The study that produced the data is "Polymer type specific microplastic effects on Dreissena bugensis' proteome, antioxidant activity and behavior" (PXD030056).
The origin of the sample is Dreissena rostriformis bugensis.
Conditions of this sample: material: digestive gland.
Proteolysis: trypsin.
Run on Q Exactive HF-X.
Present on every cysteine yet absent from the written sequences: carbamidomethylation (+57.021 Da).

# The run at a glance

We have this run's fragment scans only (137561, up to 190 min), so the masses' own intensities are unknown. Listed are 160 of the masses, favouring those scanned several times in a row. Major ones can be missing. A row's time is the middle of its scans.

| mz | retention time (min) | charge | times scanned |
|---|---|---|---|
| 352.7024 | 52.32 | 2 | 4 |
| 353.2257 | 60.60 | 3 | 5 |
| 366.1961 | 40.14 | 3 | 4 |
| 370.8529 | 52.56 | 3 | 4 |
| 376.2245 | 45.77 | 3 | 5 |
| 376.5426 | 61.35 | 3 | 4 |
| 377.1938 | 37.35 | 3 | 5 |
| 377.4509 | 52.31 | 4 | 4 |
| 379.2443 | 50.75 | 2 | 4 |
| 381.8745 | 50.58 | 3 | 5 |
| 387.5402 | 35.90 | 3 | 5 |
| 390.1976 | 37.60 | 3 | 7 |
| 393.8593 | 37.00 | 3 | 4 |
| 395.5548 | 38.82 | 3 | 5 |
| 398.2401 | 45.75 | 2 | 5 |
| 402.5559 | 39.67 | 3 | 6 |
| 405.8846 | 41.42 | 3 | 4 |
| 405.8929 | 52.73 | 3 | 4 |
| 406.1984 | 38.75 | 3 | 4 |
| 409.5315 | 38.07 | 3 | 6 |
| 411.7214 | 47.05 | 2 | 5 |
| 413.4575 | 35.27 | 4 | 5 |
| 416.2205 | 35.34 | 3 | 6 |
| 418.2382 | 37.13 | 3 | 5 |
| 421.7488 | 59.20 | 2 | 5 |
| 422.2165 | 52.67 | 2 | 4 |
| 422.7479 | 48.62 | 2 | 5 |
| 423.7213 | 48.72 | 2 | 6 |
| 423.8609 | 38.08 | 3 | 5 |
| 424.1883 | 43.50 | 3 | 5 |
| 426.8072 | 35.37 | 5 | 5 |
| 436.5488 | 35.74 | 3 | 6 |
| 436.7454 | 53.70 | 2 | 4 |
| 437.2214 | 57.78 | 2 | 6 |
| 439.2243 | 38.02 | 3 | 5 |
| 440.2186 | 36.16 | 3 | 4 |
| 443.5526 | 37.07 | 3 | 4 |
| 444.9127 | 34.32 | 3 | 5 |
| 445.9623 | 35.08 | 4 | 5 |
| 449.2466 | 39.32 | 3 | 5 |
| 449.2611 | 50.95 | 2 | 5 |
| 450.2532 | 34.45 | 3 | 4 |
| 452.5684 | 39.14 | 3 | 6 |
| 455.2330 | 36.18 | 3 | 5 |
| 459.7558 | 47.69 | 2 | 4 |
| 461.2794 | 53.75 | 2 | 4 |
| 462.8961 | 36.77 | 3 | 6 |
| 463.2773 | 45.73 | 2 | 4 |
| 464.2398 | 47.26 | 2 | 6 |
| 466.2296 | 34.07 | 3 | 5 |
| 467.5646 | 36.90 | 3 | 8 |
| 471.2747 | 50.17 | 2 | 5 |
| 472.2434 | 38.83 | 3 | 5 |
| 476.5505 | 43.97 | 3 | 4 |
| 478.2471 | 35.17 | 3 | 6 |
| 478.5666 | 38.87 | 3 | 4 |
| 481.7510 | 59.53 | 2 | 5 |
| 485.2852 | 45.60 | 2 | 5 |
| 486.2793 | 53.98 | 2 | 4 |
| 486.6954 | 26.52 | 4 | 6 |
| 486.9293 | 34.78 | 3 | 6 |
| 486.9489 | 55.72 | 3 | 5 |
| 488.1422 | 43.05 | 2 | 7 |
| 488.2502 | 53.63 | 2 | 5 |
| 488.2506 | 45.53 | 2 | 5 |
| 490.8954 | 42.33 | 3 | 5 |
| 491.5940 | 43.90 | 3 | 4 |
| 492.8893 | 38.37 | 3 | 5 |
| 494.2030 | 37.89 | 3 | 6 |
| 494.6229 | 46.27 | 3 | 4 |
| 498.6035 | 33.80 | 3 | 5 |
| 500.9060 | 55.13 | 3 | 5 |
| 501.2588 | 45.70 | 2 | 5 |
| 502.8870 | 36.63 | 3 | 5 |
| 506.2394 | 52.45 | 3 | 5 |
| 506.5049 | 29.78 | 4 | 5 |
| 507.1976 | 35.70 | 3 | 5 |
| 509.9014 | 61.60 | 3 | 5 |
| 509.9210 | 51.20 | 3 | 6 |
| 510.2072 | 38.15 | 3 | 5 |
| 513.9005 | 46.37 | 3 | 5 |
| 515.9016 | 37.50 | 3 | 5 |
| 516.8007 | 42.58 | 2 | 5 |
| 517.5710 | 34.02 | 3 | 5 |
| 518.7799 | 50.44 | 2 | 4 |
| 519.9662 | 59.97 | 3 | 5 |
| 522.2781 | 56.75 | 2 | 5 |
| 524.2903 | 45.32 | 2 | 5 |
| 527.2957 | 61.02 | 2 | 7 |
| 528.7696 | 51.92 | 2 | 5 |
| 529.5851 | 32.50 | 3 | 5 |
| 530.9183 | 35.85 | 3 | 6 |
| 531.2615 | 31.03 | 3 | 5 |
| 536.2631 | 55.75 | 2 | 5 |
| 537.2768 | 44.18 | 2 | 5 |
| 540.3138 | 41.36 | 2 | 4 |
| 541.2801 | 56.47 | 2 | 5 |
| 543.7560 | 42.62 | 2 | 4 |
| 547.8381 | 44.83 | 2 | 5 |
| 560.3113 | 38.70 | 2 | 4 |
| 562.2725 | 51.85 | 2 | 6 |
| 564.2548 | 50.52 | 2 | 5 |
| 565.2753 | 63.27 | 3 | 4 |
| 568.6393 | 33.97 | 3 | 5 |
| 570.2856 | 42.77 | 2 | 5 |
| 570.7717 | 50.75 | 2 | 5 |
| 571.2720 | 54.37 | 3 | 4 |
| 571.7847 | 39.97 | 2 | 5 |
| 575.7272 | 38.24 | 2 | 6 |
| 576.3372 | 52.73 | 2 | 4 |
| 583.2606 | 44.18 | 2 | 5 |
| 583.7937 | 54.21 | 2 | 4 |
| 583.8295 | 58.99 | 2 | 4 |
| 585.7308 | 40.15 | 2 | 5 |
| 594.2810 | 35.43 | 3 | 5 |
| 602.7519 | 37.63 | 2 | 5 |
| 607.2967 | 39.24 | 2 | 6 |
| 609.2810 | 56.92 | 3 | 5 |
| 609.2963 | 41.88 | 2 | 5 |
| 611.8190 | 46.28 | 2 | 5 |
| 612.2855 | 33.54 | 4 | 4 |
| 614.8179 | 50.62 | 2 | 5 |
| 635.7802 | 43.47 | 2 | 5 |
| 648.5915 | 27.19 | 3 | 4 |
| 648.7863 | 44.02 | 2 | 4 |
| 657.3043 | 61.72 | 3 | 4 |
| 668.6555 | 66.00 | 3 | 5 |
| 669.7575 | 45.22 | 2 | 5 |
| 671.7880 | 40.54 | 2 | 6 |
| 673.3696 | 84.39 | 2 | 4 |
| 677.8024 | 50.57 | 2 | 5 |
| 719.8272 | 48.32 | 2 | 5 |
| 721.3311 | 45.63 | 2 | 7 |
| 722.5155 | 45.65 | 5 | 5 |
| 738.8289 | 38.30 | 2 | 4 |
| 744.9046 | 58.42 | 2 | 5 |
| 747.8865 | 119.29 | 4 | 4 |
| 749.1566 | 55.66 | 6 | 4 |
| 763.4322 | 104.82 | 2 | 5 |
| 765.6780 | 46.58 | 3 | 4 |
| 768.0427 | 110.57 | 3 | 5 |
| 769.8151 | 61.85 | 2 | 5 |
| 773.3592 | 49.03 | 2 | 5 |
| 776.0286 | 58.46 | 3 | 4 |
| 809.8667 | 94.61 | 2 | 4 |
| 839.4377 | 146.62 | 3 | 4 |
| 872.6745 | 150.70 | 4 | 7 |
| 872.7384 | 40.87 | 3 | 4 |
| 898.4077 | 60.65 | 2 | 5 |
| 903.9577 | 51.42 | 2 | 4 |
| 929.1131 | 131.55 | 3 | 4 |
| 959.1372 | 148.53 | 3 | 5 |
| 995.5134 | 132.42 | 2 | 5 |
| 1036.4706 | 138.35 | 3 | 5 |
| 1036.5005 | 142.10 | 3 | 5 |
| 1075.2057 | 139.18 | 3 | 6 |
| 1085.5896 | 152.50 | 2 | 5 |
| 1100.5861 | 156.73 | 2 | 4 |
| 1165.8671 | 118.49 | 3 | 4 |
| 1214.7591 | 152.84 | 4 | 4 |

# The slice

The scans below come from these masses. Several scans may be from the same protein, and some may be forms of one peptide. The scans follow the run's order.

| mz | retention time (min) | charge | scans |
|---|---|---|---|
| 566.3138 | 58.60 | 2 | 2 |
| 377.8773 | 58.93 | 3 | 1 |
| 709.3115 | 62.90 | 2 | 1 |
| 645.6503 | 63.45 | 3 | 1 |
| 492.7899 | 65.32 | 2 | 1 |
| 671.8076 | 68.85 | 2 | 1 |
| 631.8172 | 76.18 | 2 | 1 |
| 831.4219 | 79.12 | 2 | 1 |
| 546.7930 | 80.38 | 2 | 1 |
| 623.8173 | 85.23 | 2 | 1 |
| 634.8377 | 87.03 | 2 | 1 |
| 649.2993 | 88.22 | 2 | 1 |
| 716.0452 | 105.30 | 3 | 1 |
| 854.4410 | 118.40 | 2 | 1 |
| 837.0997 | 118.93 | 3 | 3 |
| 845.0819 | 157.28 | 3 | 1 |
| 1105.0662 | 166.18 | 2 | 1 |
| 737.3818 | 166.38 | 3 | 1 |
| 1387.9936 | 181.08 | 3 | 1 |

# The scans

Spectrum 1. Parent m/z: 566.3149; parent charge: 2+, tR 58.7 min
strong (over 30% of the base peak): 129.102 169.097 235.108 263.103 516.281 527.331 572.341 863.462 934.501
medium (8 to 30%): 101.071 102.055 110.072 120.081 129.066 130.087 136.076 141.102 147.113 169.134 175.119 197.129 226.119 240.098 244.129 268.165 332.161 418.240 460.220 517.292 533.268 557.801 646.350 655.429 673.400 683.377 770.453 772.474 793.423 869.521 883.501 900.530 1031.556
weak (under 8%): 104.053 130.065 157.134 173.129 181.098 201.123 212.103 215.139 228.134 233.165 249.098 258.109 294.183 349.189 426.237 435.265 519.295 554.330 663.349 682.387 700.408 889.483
Explained peaks:
ion	m/z
Imm-F	120.081
y1	175.119
a2	235.108
b2	263.103
y8^2	435.265
y5	527.331
precursor-17^2	557.801
y6	655.429
y7	770.453
y8	869.521
Likeliest peptide: DFVDKPVVGR [very likely, 90%]
Source protein: Uncharacterized protein (DPMN_015663, A0A9D4ND87, Dreissena polymorpha)

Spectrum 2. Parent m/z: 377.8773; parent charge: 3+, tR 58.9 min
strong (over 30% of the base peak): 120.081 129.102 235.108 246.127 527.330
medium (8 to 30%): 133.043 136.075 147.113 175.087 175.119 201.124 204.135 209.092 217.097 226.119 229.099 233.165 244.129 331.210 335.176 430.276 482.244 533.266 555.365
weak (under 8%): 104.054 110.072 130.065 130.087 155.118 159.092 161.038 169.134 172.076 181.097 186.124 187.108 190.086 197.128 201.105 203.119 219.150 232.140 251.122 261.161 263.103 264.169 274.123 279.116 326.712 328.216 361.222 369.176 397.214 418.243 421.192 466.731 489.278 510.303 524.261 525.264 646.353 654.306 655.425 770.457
The same neutral mass as scan 1, in a different charge state and at about the same time. The peaks in common include scan 1's b2, y1, y5, y6 and y7.
Explained peaks:
ion	m/z
Imm-F	120.081
int(PV-28)	169.134
y1	175.119
int(PV)	197.128
y2	232.140
a2	235.108
int(DK)	244.129
b2	263.103
y5^2	264.169
y6^2	328.216
y3	331.210
y4	430.276
y5-17	510.303
y5	527.330
y6	655.425
y7	770.457
Likeliest peptide: DFVDKPVVGR [near certain, 99%]
Source protein: Uncharacterized protein (DPMN_015663, A0A9D4ND87, Dreissena polymorpha)

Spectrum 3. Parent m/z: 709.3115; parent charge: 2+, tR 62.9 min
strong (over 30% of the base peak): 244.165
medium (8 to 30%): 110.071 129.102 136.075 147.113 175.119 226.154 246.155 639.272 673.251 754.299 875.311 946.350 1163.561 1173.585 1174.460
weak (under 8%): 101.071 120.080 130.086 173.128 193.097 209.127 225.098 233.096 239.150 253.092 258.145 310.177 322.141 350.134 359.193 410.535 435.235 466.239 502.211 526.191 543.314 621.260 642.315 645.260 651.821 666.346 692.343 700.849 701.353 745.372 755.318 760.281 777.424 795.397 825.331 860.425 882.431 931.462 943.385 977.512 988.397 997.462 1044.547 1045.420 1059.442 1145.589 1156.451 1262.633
Explained peaks:
ion	m/z
Imm-H	110.071
y1-18	129.102
y1-17	130.086
Imm-Y	136.075
y1	147.113
int(HS)	225.098
y2-18	226.154
y2	244.165
int(DH)	253.092
a3	322.141
b3	350.134
y3	359.193
y5	543.314
a6	645.260
b6	673.251
y7	745.372
b7	760.281
b8	875.311
y8	882.431
b9	946.350
y9	997.462
b10	1059.442
b11-18	1156.451
b11	1174.460
Likeliest peptide: [Acetyl]-SGYADHSDALDPK [near certain, 99%]
Source protein: Ureidoglycolate hydrolase (DPMN_021155, A0A9D4S9Q3, Dreissena polymorpha)
Likely also present: VRGEAEAFAIEAR, 2+, precursor 709.87. Ions: y1 175.119, y2 246.155, b6 642.315, y7 777.424, b8 860.425, b9 931.462, b10 1044.547, y11 1163.561, b11 1173.585

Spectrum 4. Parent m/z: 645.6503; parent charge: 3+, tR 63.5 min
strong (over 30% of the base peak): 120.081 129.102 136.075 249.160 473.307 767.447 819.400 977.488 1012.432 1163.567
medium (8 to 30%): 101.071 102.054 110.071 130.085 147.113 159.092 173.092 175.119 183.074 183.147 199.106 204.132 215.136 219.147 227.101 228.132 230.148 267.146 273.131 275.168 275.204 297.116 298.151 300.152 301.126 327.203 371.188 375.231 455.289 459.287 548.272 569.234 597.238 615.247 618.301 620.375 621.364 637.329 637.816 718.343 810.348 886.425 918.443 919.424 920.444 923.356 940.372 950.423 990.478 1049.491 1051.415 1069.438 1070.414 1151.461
Explained peaks:
ion	m/z
Imm-Q	101.071
a1	102.054
Imm-H	110.071
Imm-F	120.081
y1-18	129.102
y1-17	130.085
Imm-Y	136.075
y1	147.113
a2	173.092
b2-18	183.074
y2	275.204
b3-18	297.116
int(PTK)	327.203
y4-18	455.289
y4	473.307
b5-18	597.238
b5	615.247
y5	620.375
y6	767.447
b16-17^2	886.425
b9-18	923.356
b10-18	1051.415
b10	1069.438
b11-17	1151.461
Likeliest peptide: EANYHPDGGQVFFPTKK [very likely, 90%]
Source protein: Ureidoglycolate hydrolase (DPMN_021155, A0A9D4S9Q3, Dreissena polymorpha)

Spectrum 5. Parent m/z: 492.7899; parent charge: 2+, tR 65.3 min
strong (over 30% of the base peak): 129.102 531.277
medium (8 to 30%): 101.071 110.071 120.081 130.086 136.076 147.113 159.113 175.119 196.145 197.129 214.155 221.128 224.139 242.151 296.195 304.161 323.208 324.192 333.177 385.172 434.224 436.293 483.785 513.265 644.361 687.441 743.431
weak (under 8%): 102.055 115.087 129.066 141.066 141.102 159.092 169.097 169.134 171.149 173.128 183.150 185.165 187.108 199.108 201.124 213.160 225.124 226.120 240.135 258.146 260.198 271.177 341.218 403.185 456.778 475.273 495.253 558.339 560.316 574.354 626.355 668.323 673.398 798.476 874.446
Explained peaks:
ion	m/z
a1	101.071
y1-18	129.102
y1-17	130.086
y1	147.113
int(LV-28)	185.165
int(LV)	213.160
a2	214.155
b2-18	224.139
b2-17	225.124
b2	242.151
b3-18	323.208
b3-17	324.192
b3	341.218
int(PSGE[Methyl])	385.172
y4	434.224
b4-18	436.293
precursor-18^2	483.785
y5-18	513.265
y5	531.277
y6-18	626.355
y6	644.361
y7	743.431
Likeliest peptide: QLVLPSGE[Methyl]K [long shot, 35%]
Source protein: AP-3 complex subunit beta (DPMN_186652, A0A9D4DQQ3, Dreissena polymorpha), if the peptide is right

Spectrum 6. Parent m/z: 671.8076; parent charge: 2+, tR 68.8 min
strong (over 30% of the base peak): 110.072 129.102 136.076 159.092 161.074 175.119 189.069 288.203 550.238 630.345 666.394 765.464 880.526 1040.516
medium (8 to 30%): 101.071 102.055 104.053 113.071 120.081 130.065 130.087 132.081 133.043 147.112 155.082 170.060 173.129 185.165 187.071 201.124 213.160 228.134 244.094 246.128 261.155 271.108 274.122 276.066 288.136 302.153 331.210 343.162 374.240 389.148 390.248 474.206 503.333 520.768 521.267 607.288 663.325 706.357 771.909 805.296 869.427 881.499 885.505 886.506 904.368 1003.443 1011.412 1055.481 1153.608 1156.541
Explained peaks:
ion	m/z
Imm-E	102.055
y1-18	129.102
y1-17	130.087
Imm-C(cam)	133.043
Imm-Y	136.076
y1	147.112
Imm-W	159.092
y2	261.155
b2	288.136
y3	374.240
b4	474.206
y6	706.357
y7	869.427
y9	1055.481
y10	1156.541
Likeliest peptide: WTGEYCTALNK [near certain, 99%]
Source protein: Ureidoglycolate hydrolase (DPMN_021155, A0A9D4S9Q3, Dreissena polymorpha)

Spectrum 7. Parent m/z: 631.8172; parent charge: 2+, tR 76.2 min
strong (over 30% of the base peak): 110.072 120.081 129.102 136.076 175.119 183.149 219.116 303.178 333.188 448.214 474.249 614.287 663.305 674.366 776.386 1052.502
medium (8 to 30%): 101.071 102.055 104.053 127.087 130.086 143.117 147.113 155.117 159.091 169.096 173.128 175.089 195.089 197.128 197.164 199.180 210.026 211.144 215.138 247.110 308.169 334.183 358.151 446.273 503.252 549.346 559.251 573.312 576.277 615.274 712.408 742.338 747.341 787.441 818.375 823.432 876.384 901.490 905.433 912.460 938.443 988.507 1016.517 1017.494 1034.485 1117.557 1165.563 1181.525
Explained peaks:
ion	m/z
Imm-M	104.053
y1	175.119
a2	219.116
b2	247.110
y4	474.249
y5	573.312
y6	674.366
y7	787.441
y8	901.490
y9	1016.517
Likeliest peptide: M[Oxidation]VDNITVPMAR [near certain, 99%]
Source protein: AP-3 complex subunit beta (DPMN_186652, A0A9D4DQQ3, Dreissena polymorpha)

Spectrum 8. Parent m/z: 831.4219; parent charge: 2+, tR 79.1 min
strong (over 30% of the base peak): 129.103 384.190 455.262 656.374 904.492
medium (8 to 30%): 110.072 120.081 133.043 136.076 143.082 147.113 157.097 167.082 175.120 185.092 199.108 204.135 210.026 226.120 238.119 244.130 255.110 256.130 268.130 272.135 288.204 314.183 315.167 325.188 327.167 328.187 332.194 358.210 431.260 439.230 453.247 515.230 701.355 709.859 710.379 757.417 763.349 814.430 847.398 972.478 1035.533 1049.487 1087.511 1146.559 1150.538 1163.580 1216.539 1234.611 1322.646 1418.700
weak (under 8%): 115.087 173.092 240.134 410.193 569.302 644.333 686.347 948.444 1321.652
Explained peaks:
ion	m/z
a2	115.087
Imm-F	120.081
y1-18	129.103
b2	143.082
y1	147.113
int(PS-28)	157.097
int(PS-18)	167.082
int(AT)	173.092
int(PS)	185.092
int(TP)	199.108
y2	204.135
b3-18	226.120
int(PSA-18)	238.119
b3	244.130
int(PSA)	256.130
y3-18	314.183
y3-17	315.167
int(PQV)	325.188
int(TPQ)	327.167
y3	332.194
int(PSAQ)	384.190
y4	431.260
int(PQVQ)	453.247
int(PSAQM)	515.230
y6	656.374
y13-17^2	701.355
y13^2	709.859
y7	757.417
y8	904.492
y9	1035.533
y10-17	1146.559
y10	1163.580
y11	1234.611
y12	1321.652
y12 M+1	1322.646
y13	1418.700
Likeliest peptide: AATPSAQMFTPQVQGK [near certain, 99%]
Source protein: AP-3 complex subunit beta (DPMN_186652, A0A9D4DQQ3, Dreissena polymorpha)

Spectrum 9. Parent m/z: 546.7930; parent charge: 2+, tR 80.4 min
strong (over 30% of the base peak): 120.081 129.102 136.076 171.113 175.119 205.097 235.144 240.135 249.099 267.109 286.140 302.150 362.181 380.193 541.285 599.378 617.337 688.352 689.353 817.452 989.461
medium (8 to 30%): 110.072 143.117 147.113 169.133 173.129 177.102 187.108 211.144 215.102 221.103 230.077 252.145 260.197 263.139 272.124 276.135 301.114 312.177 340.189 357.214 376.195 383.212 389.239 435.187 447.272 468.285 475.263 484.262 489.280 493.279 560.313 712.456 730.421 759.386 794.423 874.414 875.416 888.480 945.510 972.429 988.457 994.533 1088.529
Explained peaks:
ion	m/z
Imm-F	120.081
y1	175.119
a2	177.102
b2	205.097
b3	276.135
y4	376.195
y5	489.280
y6	560.313
y7	617.337
y8	730.421
y9	817.452
y11	945.510
Likeliest peptide: FGASLGALSGGR [near certain, 99%]
Source protein: Uncharacterized protein (DPMN_015663, A0A9D4ND87, Dreissena polymorpha)
Likely also present: LGDVYVNDAFGTAHR, 3+, precursor 545.60. Ions: b2 171.113, b3 286.140, y2 312.177, y3 383.212, y4 484.262, y5 541.285, y6 688.352, y7 759.386, y8 874.414, y9 988.457

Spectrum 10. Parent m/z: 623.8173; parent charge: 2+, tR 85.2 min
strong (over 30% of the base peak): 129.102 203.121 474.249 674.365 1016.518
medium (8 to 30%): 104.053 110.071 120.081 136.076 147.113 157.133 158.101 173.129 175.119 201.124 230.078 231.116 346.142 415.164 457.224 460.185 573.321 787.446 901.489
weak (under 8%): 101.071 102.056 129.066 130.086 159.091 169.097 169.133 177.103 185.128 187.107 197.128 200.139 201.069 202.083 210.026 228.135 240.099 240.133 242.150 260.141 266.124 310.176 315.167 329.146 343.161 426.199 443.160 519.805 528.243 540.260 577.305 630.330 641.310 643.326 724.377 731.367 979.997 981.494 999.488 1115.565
Compared with scan 7, this peptide measures about 16.00 Da lighter. Shared peaks include scan 7's y1, y4, y5, y6, y7, y8 and y9. Shifted by that mass: scan 7's b2 to 231.116.
Explained peaks:
ion	m/z
Imm-M	104.053
int(VP-28)	169.133
int(TV-28)	173.129
y1	175.119
int(VP)	197.128
int(NI-28)	200.139
int(TV)	201.124
int(DN-28)	202.083
a2	203.121
int(NI)	228.135
int(DN)	230.078
b2	231.116
int(VDN)	329.146
int(DNI)	343.161
b3	346.142
b4-17	443.160
y4-17	457.224
b4	460.185
y4	474.249
y5	573.321
y6	674.365
y7	787.446
y8	901.489
y9-17	999.488
y9	1016.518
Likeliest peptide: MVDNITVPMAR [near certain, 99%]
Source protein: AP-3 complex subunit beta (DPMN_186652, A0A9D4DQQ3, Dreissena polymorpha)

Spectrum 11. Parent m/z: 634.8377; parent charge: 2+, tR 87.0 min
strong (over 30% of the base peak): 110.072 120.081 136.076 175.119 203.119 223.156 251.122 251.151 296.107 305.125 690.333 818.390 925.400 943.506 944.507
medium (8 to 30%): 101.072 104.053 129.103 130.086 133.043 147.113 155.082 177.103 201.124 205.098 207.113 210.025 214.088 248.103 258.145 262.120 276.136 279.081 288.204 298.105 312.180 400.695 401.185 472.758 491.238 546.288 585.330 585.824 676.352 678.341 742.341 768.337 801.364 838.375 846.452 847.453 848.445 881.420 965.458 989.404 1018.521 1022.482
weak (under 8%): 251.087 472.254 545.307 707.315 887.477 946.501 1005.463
Explained peaks:
ion	m/z
Imm-Q	101.072
Imm-M	104.053
Imm-H	110.072
y1-18	129.103
y1-17	130.086
y1	147.113
a2	223.156
b2	251.151
y2-17	258.145
b7	768.337
b8	881.420
y8	887.477
y9	1018.521
Likeliest peptide: HLMGVDDLLQK [very likely, 90%]
Source protein: Uncharacterized protein (DPMN_099622, A0A9D4R8C5, Dreissena polymorpha)

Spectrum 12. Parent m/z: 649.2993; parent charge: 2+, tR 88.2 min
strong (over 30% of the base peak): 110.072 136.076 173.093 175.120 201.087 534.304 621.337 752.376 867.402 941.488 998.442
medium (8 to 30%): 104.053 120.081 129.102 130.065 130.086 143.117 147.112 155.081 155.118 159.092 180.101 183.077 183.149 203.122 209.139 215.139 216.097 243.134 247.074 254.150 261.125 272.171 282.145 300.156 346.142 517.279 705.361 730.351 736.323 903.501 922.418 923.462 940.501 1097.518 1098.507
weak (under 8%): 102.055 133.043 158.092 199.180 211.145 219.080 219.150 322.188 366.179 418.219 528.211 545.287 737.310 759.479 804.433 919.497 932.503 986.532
Explained peaks:
ion	m/z
a1	102.055
Imm-M	104.053
Imm-Y	136.076
y1-17	158.092
a2	173.093
y1	175.120
b2-18	183.077
b2	201.087
int(MS)	219.080
int(MD)	247.074
int(PY)	261.125
b3-18	282.145
b3	300.156
int(VMD)	346.142
y4-17	517.279
b5-18	528.211
y4	534.304
y5	621.337
y6	752.376
y7	867.402
y8	998.442
y9	1097.518
Likeliest peptide: EAVMDMSPYVR [near certain, 99%]
Source protein: AP-3 complex subunit beta (DPMN_186652, A0A9D4DQQ3, Dreissena polymorpha)

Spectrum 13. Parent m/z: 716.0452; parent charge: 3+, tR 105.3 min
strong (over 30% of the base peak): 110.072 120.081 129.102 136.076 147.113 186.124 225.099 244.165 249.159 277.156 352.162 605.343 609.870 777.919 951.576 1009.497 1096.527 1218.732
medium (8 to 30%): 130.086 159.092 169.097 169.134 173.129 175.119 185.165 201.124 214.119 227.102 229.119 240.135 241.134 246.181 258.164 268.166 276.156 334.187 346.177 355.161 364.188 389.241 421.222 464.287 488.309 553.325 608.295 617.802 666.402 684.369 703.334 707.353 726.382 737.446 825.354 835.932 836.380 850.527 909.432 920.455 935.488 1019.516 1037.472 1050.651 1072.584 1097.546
Explained peaks:
ion	m/z
y1-18	129.102
y1-17	130.086
Imm-Y	136.076
y1	147.113
a2	249.159
y2	276.156
b2	277.156
b3-18	346.177
int(PEQ)	355.161
b3	364.188
y3	389.241
y4	488.309
b12-17^2	707.353
y13^2	777.919
y16^2	935.488
y9	1072.584
Likeliest peptide: LYSIDPEQKDQLVEVIEK [very likely, 90%]
Source protein: AP-3 complex subunit beta (DPMN_186652, A0A9D4DQQ3, Dreissena polymorpha)

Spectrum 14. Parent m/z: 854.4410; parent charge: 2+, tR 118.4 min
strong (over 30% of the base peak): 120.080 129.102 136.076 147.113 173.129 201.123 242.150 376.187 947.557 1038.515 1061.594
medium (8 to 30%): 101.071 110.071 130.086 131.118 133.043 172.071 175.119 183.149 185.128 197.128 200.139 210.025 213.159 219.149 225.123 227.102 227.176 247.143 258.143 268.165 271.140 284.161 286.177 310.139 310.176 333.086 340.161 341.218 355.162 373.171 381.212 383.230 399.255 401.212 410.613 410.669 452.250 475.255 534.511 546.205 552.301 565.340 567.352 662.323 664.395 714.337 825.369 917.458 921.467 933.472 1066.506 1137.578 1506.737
Explained peaks:
ion	m/z
y1-18	129.102
y1-17	130.086
Imm-C(cam)	133.043
Imm-Y	136.076
y1	147.113
a2	173.129
b2	201.123
b3	258.143
int(SVV-18)	268.165
int(PSV)	284.161
int(SVV)	286.177
y2	310.176
int(GDC)	333.086
b4-18	355.162
b4	373.171
y3	381.212
int(PSVV)	383.230
y4	452.250
y5	565.340
int(PSVVLA)	567.352
y6	664.395
y9	947.557
y10	1061.594
Likeliest peptide: TVGDCLNPSVVLAAYK with an M+1 precursor [near certain, 99%]
Source protein: Uncharacterized protein (DPMN_015663, A0A9D4ND87, Dreissena polymorpha)

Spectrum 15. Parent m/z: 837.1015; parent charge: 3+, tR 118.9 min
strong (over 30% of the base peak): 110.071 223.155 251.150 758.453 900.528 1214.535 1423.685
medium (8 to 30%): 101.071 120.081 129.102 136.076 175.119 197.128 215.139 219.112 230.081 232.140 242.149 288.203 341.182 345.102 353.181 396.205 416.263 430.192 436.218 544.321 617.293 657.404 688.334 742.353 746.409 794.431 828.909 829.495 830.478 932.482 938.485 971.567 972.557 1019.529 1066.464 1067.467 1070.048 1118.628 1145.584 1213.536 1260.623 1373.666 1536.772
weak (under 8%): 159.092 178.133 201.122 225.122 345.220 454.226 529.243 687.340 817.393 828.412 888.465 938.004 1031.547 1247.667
Explained peaks: no ion series assigned
Likeliest peptide: none found

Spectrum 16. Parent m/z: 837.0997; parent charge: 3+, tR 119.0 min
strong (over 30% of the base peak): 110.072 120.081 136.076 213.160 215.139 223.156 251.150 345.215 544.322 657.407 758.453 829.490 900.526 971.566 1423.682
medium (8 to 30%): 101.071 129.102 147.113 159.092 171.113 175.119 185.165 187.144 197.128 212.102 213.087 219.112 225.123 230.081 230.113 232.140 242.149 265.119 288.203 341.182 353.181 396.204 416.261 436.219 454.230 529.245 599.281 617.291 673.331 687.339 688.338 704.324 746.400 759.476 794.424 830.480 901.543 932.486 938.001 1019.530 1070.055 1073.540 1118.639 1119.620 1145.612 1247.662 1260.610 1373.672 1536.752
Explained peaks: no ion series assigned
Likeliest peptide: no peptide assigned

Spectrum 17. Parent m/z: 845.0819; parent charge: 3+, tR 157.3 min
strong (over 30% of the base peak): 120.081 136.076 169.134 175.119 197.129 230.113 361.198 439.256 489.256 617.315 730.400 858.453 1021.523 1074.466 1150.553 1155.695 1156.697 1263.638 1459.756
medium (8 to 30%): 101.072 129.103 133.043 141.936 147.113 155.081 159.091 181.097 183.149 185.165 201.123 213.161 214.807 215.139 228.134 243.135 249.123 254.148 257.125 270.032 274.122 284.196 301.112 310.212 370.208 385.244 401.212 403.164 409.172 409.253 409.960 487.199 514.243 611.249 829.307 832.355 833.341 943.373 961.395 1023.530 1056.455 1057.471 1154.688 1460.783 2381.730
Explained peaks:
ion	m/z
a1	101.072
Imm-F	120.081
Imm-Y	136.076
int(GP)	155.081
Imm-W	159.091
int(PV-28)	169.134
y1	175.119
int(VL-28)	185.165
int(PV)	197.129
int(VL)	213.161
int(EI-28)	215.139
int(EI)	243.135
int(QQ)	257.125
int(IPV)	310.212
y2	361.198
int(QLQ)	370.208
int(EIPV)	439.256
y3	489.256
y4	617.315
y5	730.400
b8	832.355
y6	858.453
b9-18	943.373
b9	961.395
y7	1021.523
b10-18	1056.455
b10	1074.466
y8	1150.553
y9	1263.638
y11	1459.756
Likeliest peptide: QFGPTDGEEIPVLEYQLQQWR [near certain, 99%]
Source protein: Uncharacterized protein (DPMN_015663, A0A9D4ND87, Dreissena polymorpha)

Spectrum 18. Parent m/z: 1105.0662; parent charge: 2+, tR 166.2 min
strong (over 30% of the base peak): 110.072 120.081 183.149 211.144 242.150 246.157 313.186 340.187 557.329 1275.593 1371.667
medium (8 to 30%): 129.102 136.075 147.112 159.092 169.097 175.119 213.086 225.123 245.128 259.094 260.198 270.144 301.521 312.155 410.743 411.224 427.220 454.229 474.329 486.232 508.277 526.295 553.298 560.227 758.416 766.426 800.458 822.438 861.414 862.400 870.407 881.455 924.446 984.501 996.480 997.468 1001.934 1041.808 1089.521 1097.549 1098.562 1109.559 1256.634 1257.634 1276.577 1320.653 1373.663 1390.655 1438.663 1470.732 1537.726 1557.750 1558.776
Explained peaks:
ion	m/z
Imm-F	120.081
y1-18	129.102
Imm-Y	136.075
y1	147.112
b2-17	225.123
b2	242.150
y2	260.198
b3	313.186
int(PLE)	340.187
int(APLE)	411.224
int(PLES)	427.220
y4	474.329
y6	766.426
y7	881.455
y17^2	984.501
y8	996.480
y9	1109.559
y10	1256.634
y10 M+1	1257.634
y11	1371.667
y12	1470.732
y13	1557.750
Likeliest peptide: IQAPLESVDFIDDYETILK [near certain, 99%]
Source protein: Uncharacterized protein (DPMN_015663, A0A9D4ND87, Dreissena polymorpha)

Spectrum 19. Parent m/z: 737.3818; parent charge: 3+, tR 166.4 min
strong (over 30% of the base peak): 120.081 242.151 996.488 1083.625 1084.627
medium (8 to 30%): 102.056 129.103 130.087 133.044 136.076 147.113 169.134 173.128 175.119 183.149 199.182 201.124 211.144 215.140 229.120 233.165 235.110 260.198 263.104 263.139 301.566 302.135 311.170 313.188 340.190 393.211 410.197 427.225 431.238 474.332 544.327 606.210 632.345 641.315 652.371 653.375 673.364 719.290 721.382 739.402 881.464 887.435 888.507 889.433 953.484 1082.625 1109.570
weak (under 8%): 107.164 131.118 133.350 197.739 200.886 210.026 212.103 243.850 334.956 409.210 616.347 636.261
Explained peaks:
ion	m/z
Imm-E	102.056
Imm-F	120.081
y1-18	129.103
y1-17	130.087
Imm-Y	136.076
y1	147.113
b2	242.151
y2	260.198
int(SVD)	302.135
b3	313.188
int(PLE)	340.190
b4-17	393.211
y4	474.332
int(PLESVD)	641.315
b6	652.371
b6 M+1	653.375
b7-18	721.382
b7	739.402
y7	881.464
b9	953.484
y8	996.488
y9	1109.570
Likeliest peptide: IQAPLESVDFIDDYETILK with an M+1 precursor [near certain, 99%]
Source protein: Uncharacterized protein (DPMN_015663, A0A9D4ND87, Dreissena polymorpha)

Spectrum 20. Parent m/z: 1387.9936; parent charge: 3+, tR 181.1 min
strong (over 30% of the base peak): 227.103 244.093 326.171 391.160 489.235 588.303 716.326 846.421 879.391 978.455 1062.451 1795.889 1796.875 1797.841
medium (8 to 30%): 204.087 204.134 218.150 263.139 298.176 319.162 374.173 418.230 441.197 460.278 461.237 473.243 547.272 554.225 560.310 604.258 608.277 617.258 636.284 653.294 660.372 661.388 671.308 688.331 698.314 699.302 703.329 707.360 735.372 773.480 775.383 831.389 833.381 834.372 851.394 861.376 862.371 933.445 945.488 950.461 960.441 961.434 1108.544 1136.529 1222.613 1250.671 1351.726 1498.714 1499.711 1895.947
Explained peaks:
ion	m/z
y2	218.150
y4	460.278
y7	773.480
b7	833.381
b9	1062.451
Likeliest peptide: FGELRDDNDPNCTYEGDNNVLLQQTSNYLLSLLEAK with an M+3 precursor [toss-up, 50%]
Source protein: Uncharacterized protein (DPMN_015663, A0A9D4ND87, Dreissena polymorpha), if the peptide is right

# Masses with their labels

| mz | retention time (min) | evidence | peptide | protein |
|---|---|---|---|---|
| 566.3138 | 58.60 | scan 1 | DFVDKPVVGR | Uncharacterized protein (A0A9D4ND87) |
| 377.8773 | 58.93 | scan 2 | DFVDKPVVGR | Uncharacterized protein (A0A9D4ND87) |
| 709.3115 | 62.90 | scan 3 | [Acetyl]-SGYADHSDALDPK | Ureidoglycolate hydrolase (A0A9D4S9Q3) |
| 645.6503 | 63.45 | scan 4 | EANYHPDGGQVFFPTKK | Ureidoglycolate hydrolase (A0A9D4S9Q3) |
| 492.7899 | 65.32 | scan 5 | QLVLPSGE[Methyl]K (only a guess) | AP-3 complex subunit beta (A0A9D4DQQ3), if the peptide is right |
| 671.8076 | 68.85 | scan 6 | WTGEYCTALNK | Ureidoglycolate hydrolase (A0A9D4S9Q3) |
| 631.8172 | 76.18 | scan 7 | M[Oxidation]VDNITVPMAR | AP-3 complex subunit beta (A0A9D4DQQ3) |
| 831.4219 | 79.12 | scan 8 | AATPSAQMFTPQVQGK | AP-3 complex subunit beta (A0A9D4DQQ3) |
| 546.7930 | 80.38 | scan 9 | FGASLGALSGGR | Uncharacterized protein (A0A9D4ND87) |
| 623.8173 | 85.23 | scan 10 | MVDNITVPMAR | AP-3 complex subunit beta (A0A9D4DQQ3) |
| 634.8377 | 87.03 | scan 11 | HLMGVDDLLQK | Uncharacterized protein (A0A9D4R8C5) |
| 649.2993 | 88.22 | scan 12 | EAVMDMSPYVR | AP-3 complex subunit beta (A0A9D4DQQ3) |
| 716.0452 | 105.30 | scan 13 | LYSIDPEQKDQLVEVIEK | AP-3 complex subunit beta (A0A9D4DQQ3) |
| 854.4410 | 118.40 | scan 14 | TVGDCLNPSVVLAAYK with an M+1 precursor | Uncharacterized protein (A0A9D4ND87) |
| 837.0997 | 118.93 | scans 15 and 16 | no label | - |
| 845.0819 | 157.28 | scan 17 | QFGPTDGEEIPVLEYQLQQWR | Uncharacterized protein (A0A9D4ND87) |
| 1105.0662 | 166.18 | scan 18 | IQAPLESVDFIDDYETILK | Uncharacterized protein (A0A9D4ND87) |
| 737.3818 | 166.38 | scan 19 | IQAPLESVDFIDDYETILK with an M+1 precursor | Uncharacterized protein (A0A9D4ND87) |
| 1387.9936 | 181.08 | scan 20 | FGELRDDNDPNCTYEGDNNVLLQQTSNYLLSLLEAK with an M+3 precursor (only a guess) | Uncharacterized protein (A0A9D4ND87), if the peptide is right |

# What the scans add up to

- Scans 1, 2, 9, 14, 17, 18 and 19: 5 peptides of Uncharacterized protein (DPMN_015663, A0A9D4ND87, Dreissena polymorpha). These scans cover residues 9-20, 47-67, 191-209, 216-231 and 401-410 of its 416 residues. Scan 20 may belong here too.
- Scans 3, 4 and 6: 3 peptides of Ureidoglycolate hydrolase (DPMN_021155, A0A9D4S9Q3, Dreissena polymorpha). These scans cover residues 15-27, 91-101 and 128-144 of its 226 residues.
- Scans 7, 8, 10, 12 and 13: 4 peptides of AP-3 complex subunit beta (DPMN_186652, A0A9D4DQQ3, Dreissena polymorpha). These scans cover residues 318-328, 338-355, 614-624 and 980-995 of its 1054 residues. Scan 5 may belong here too.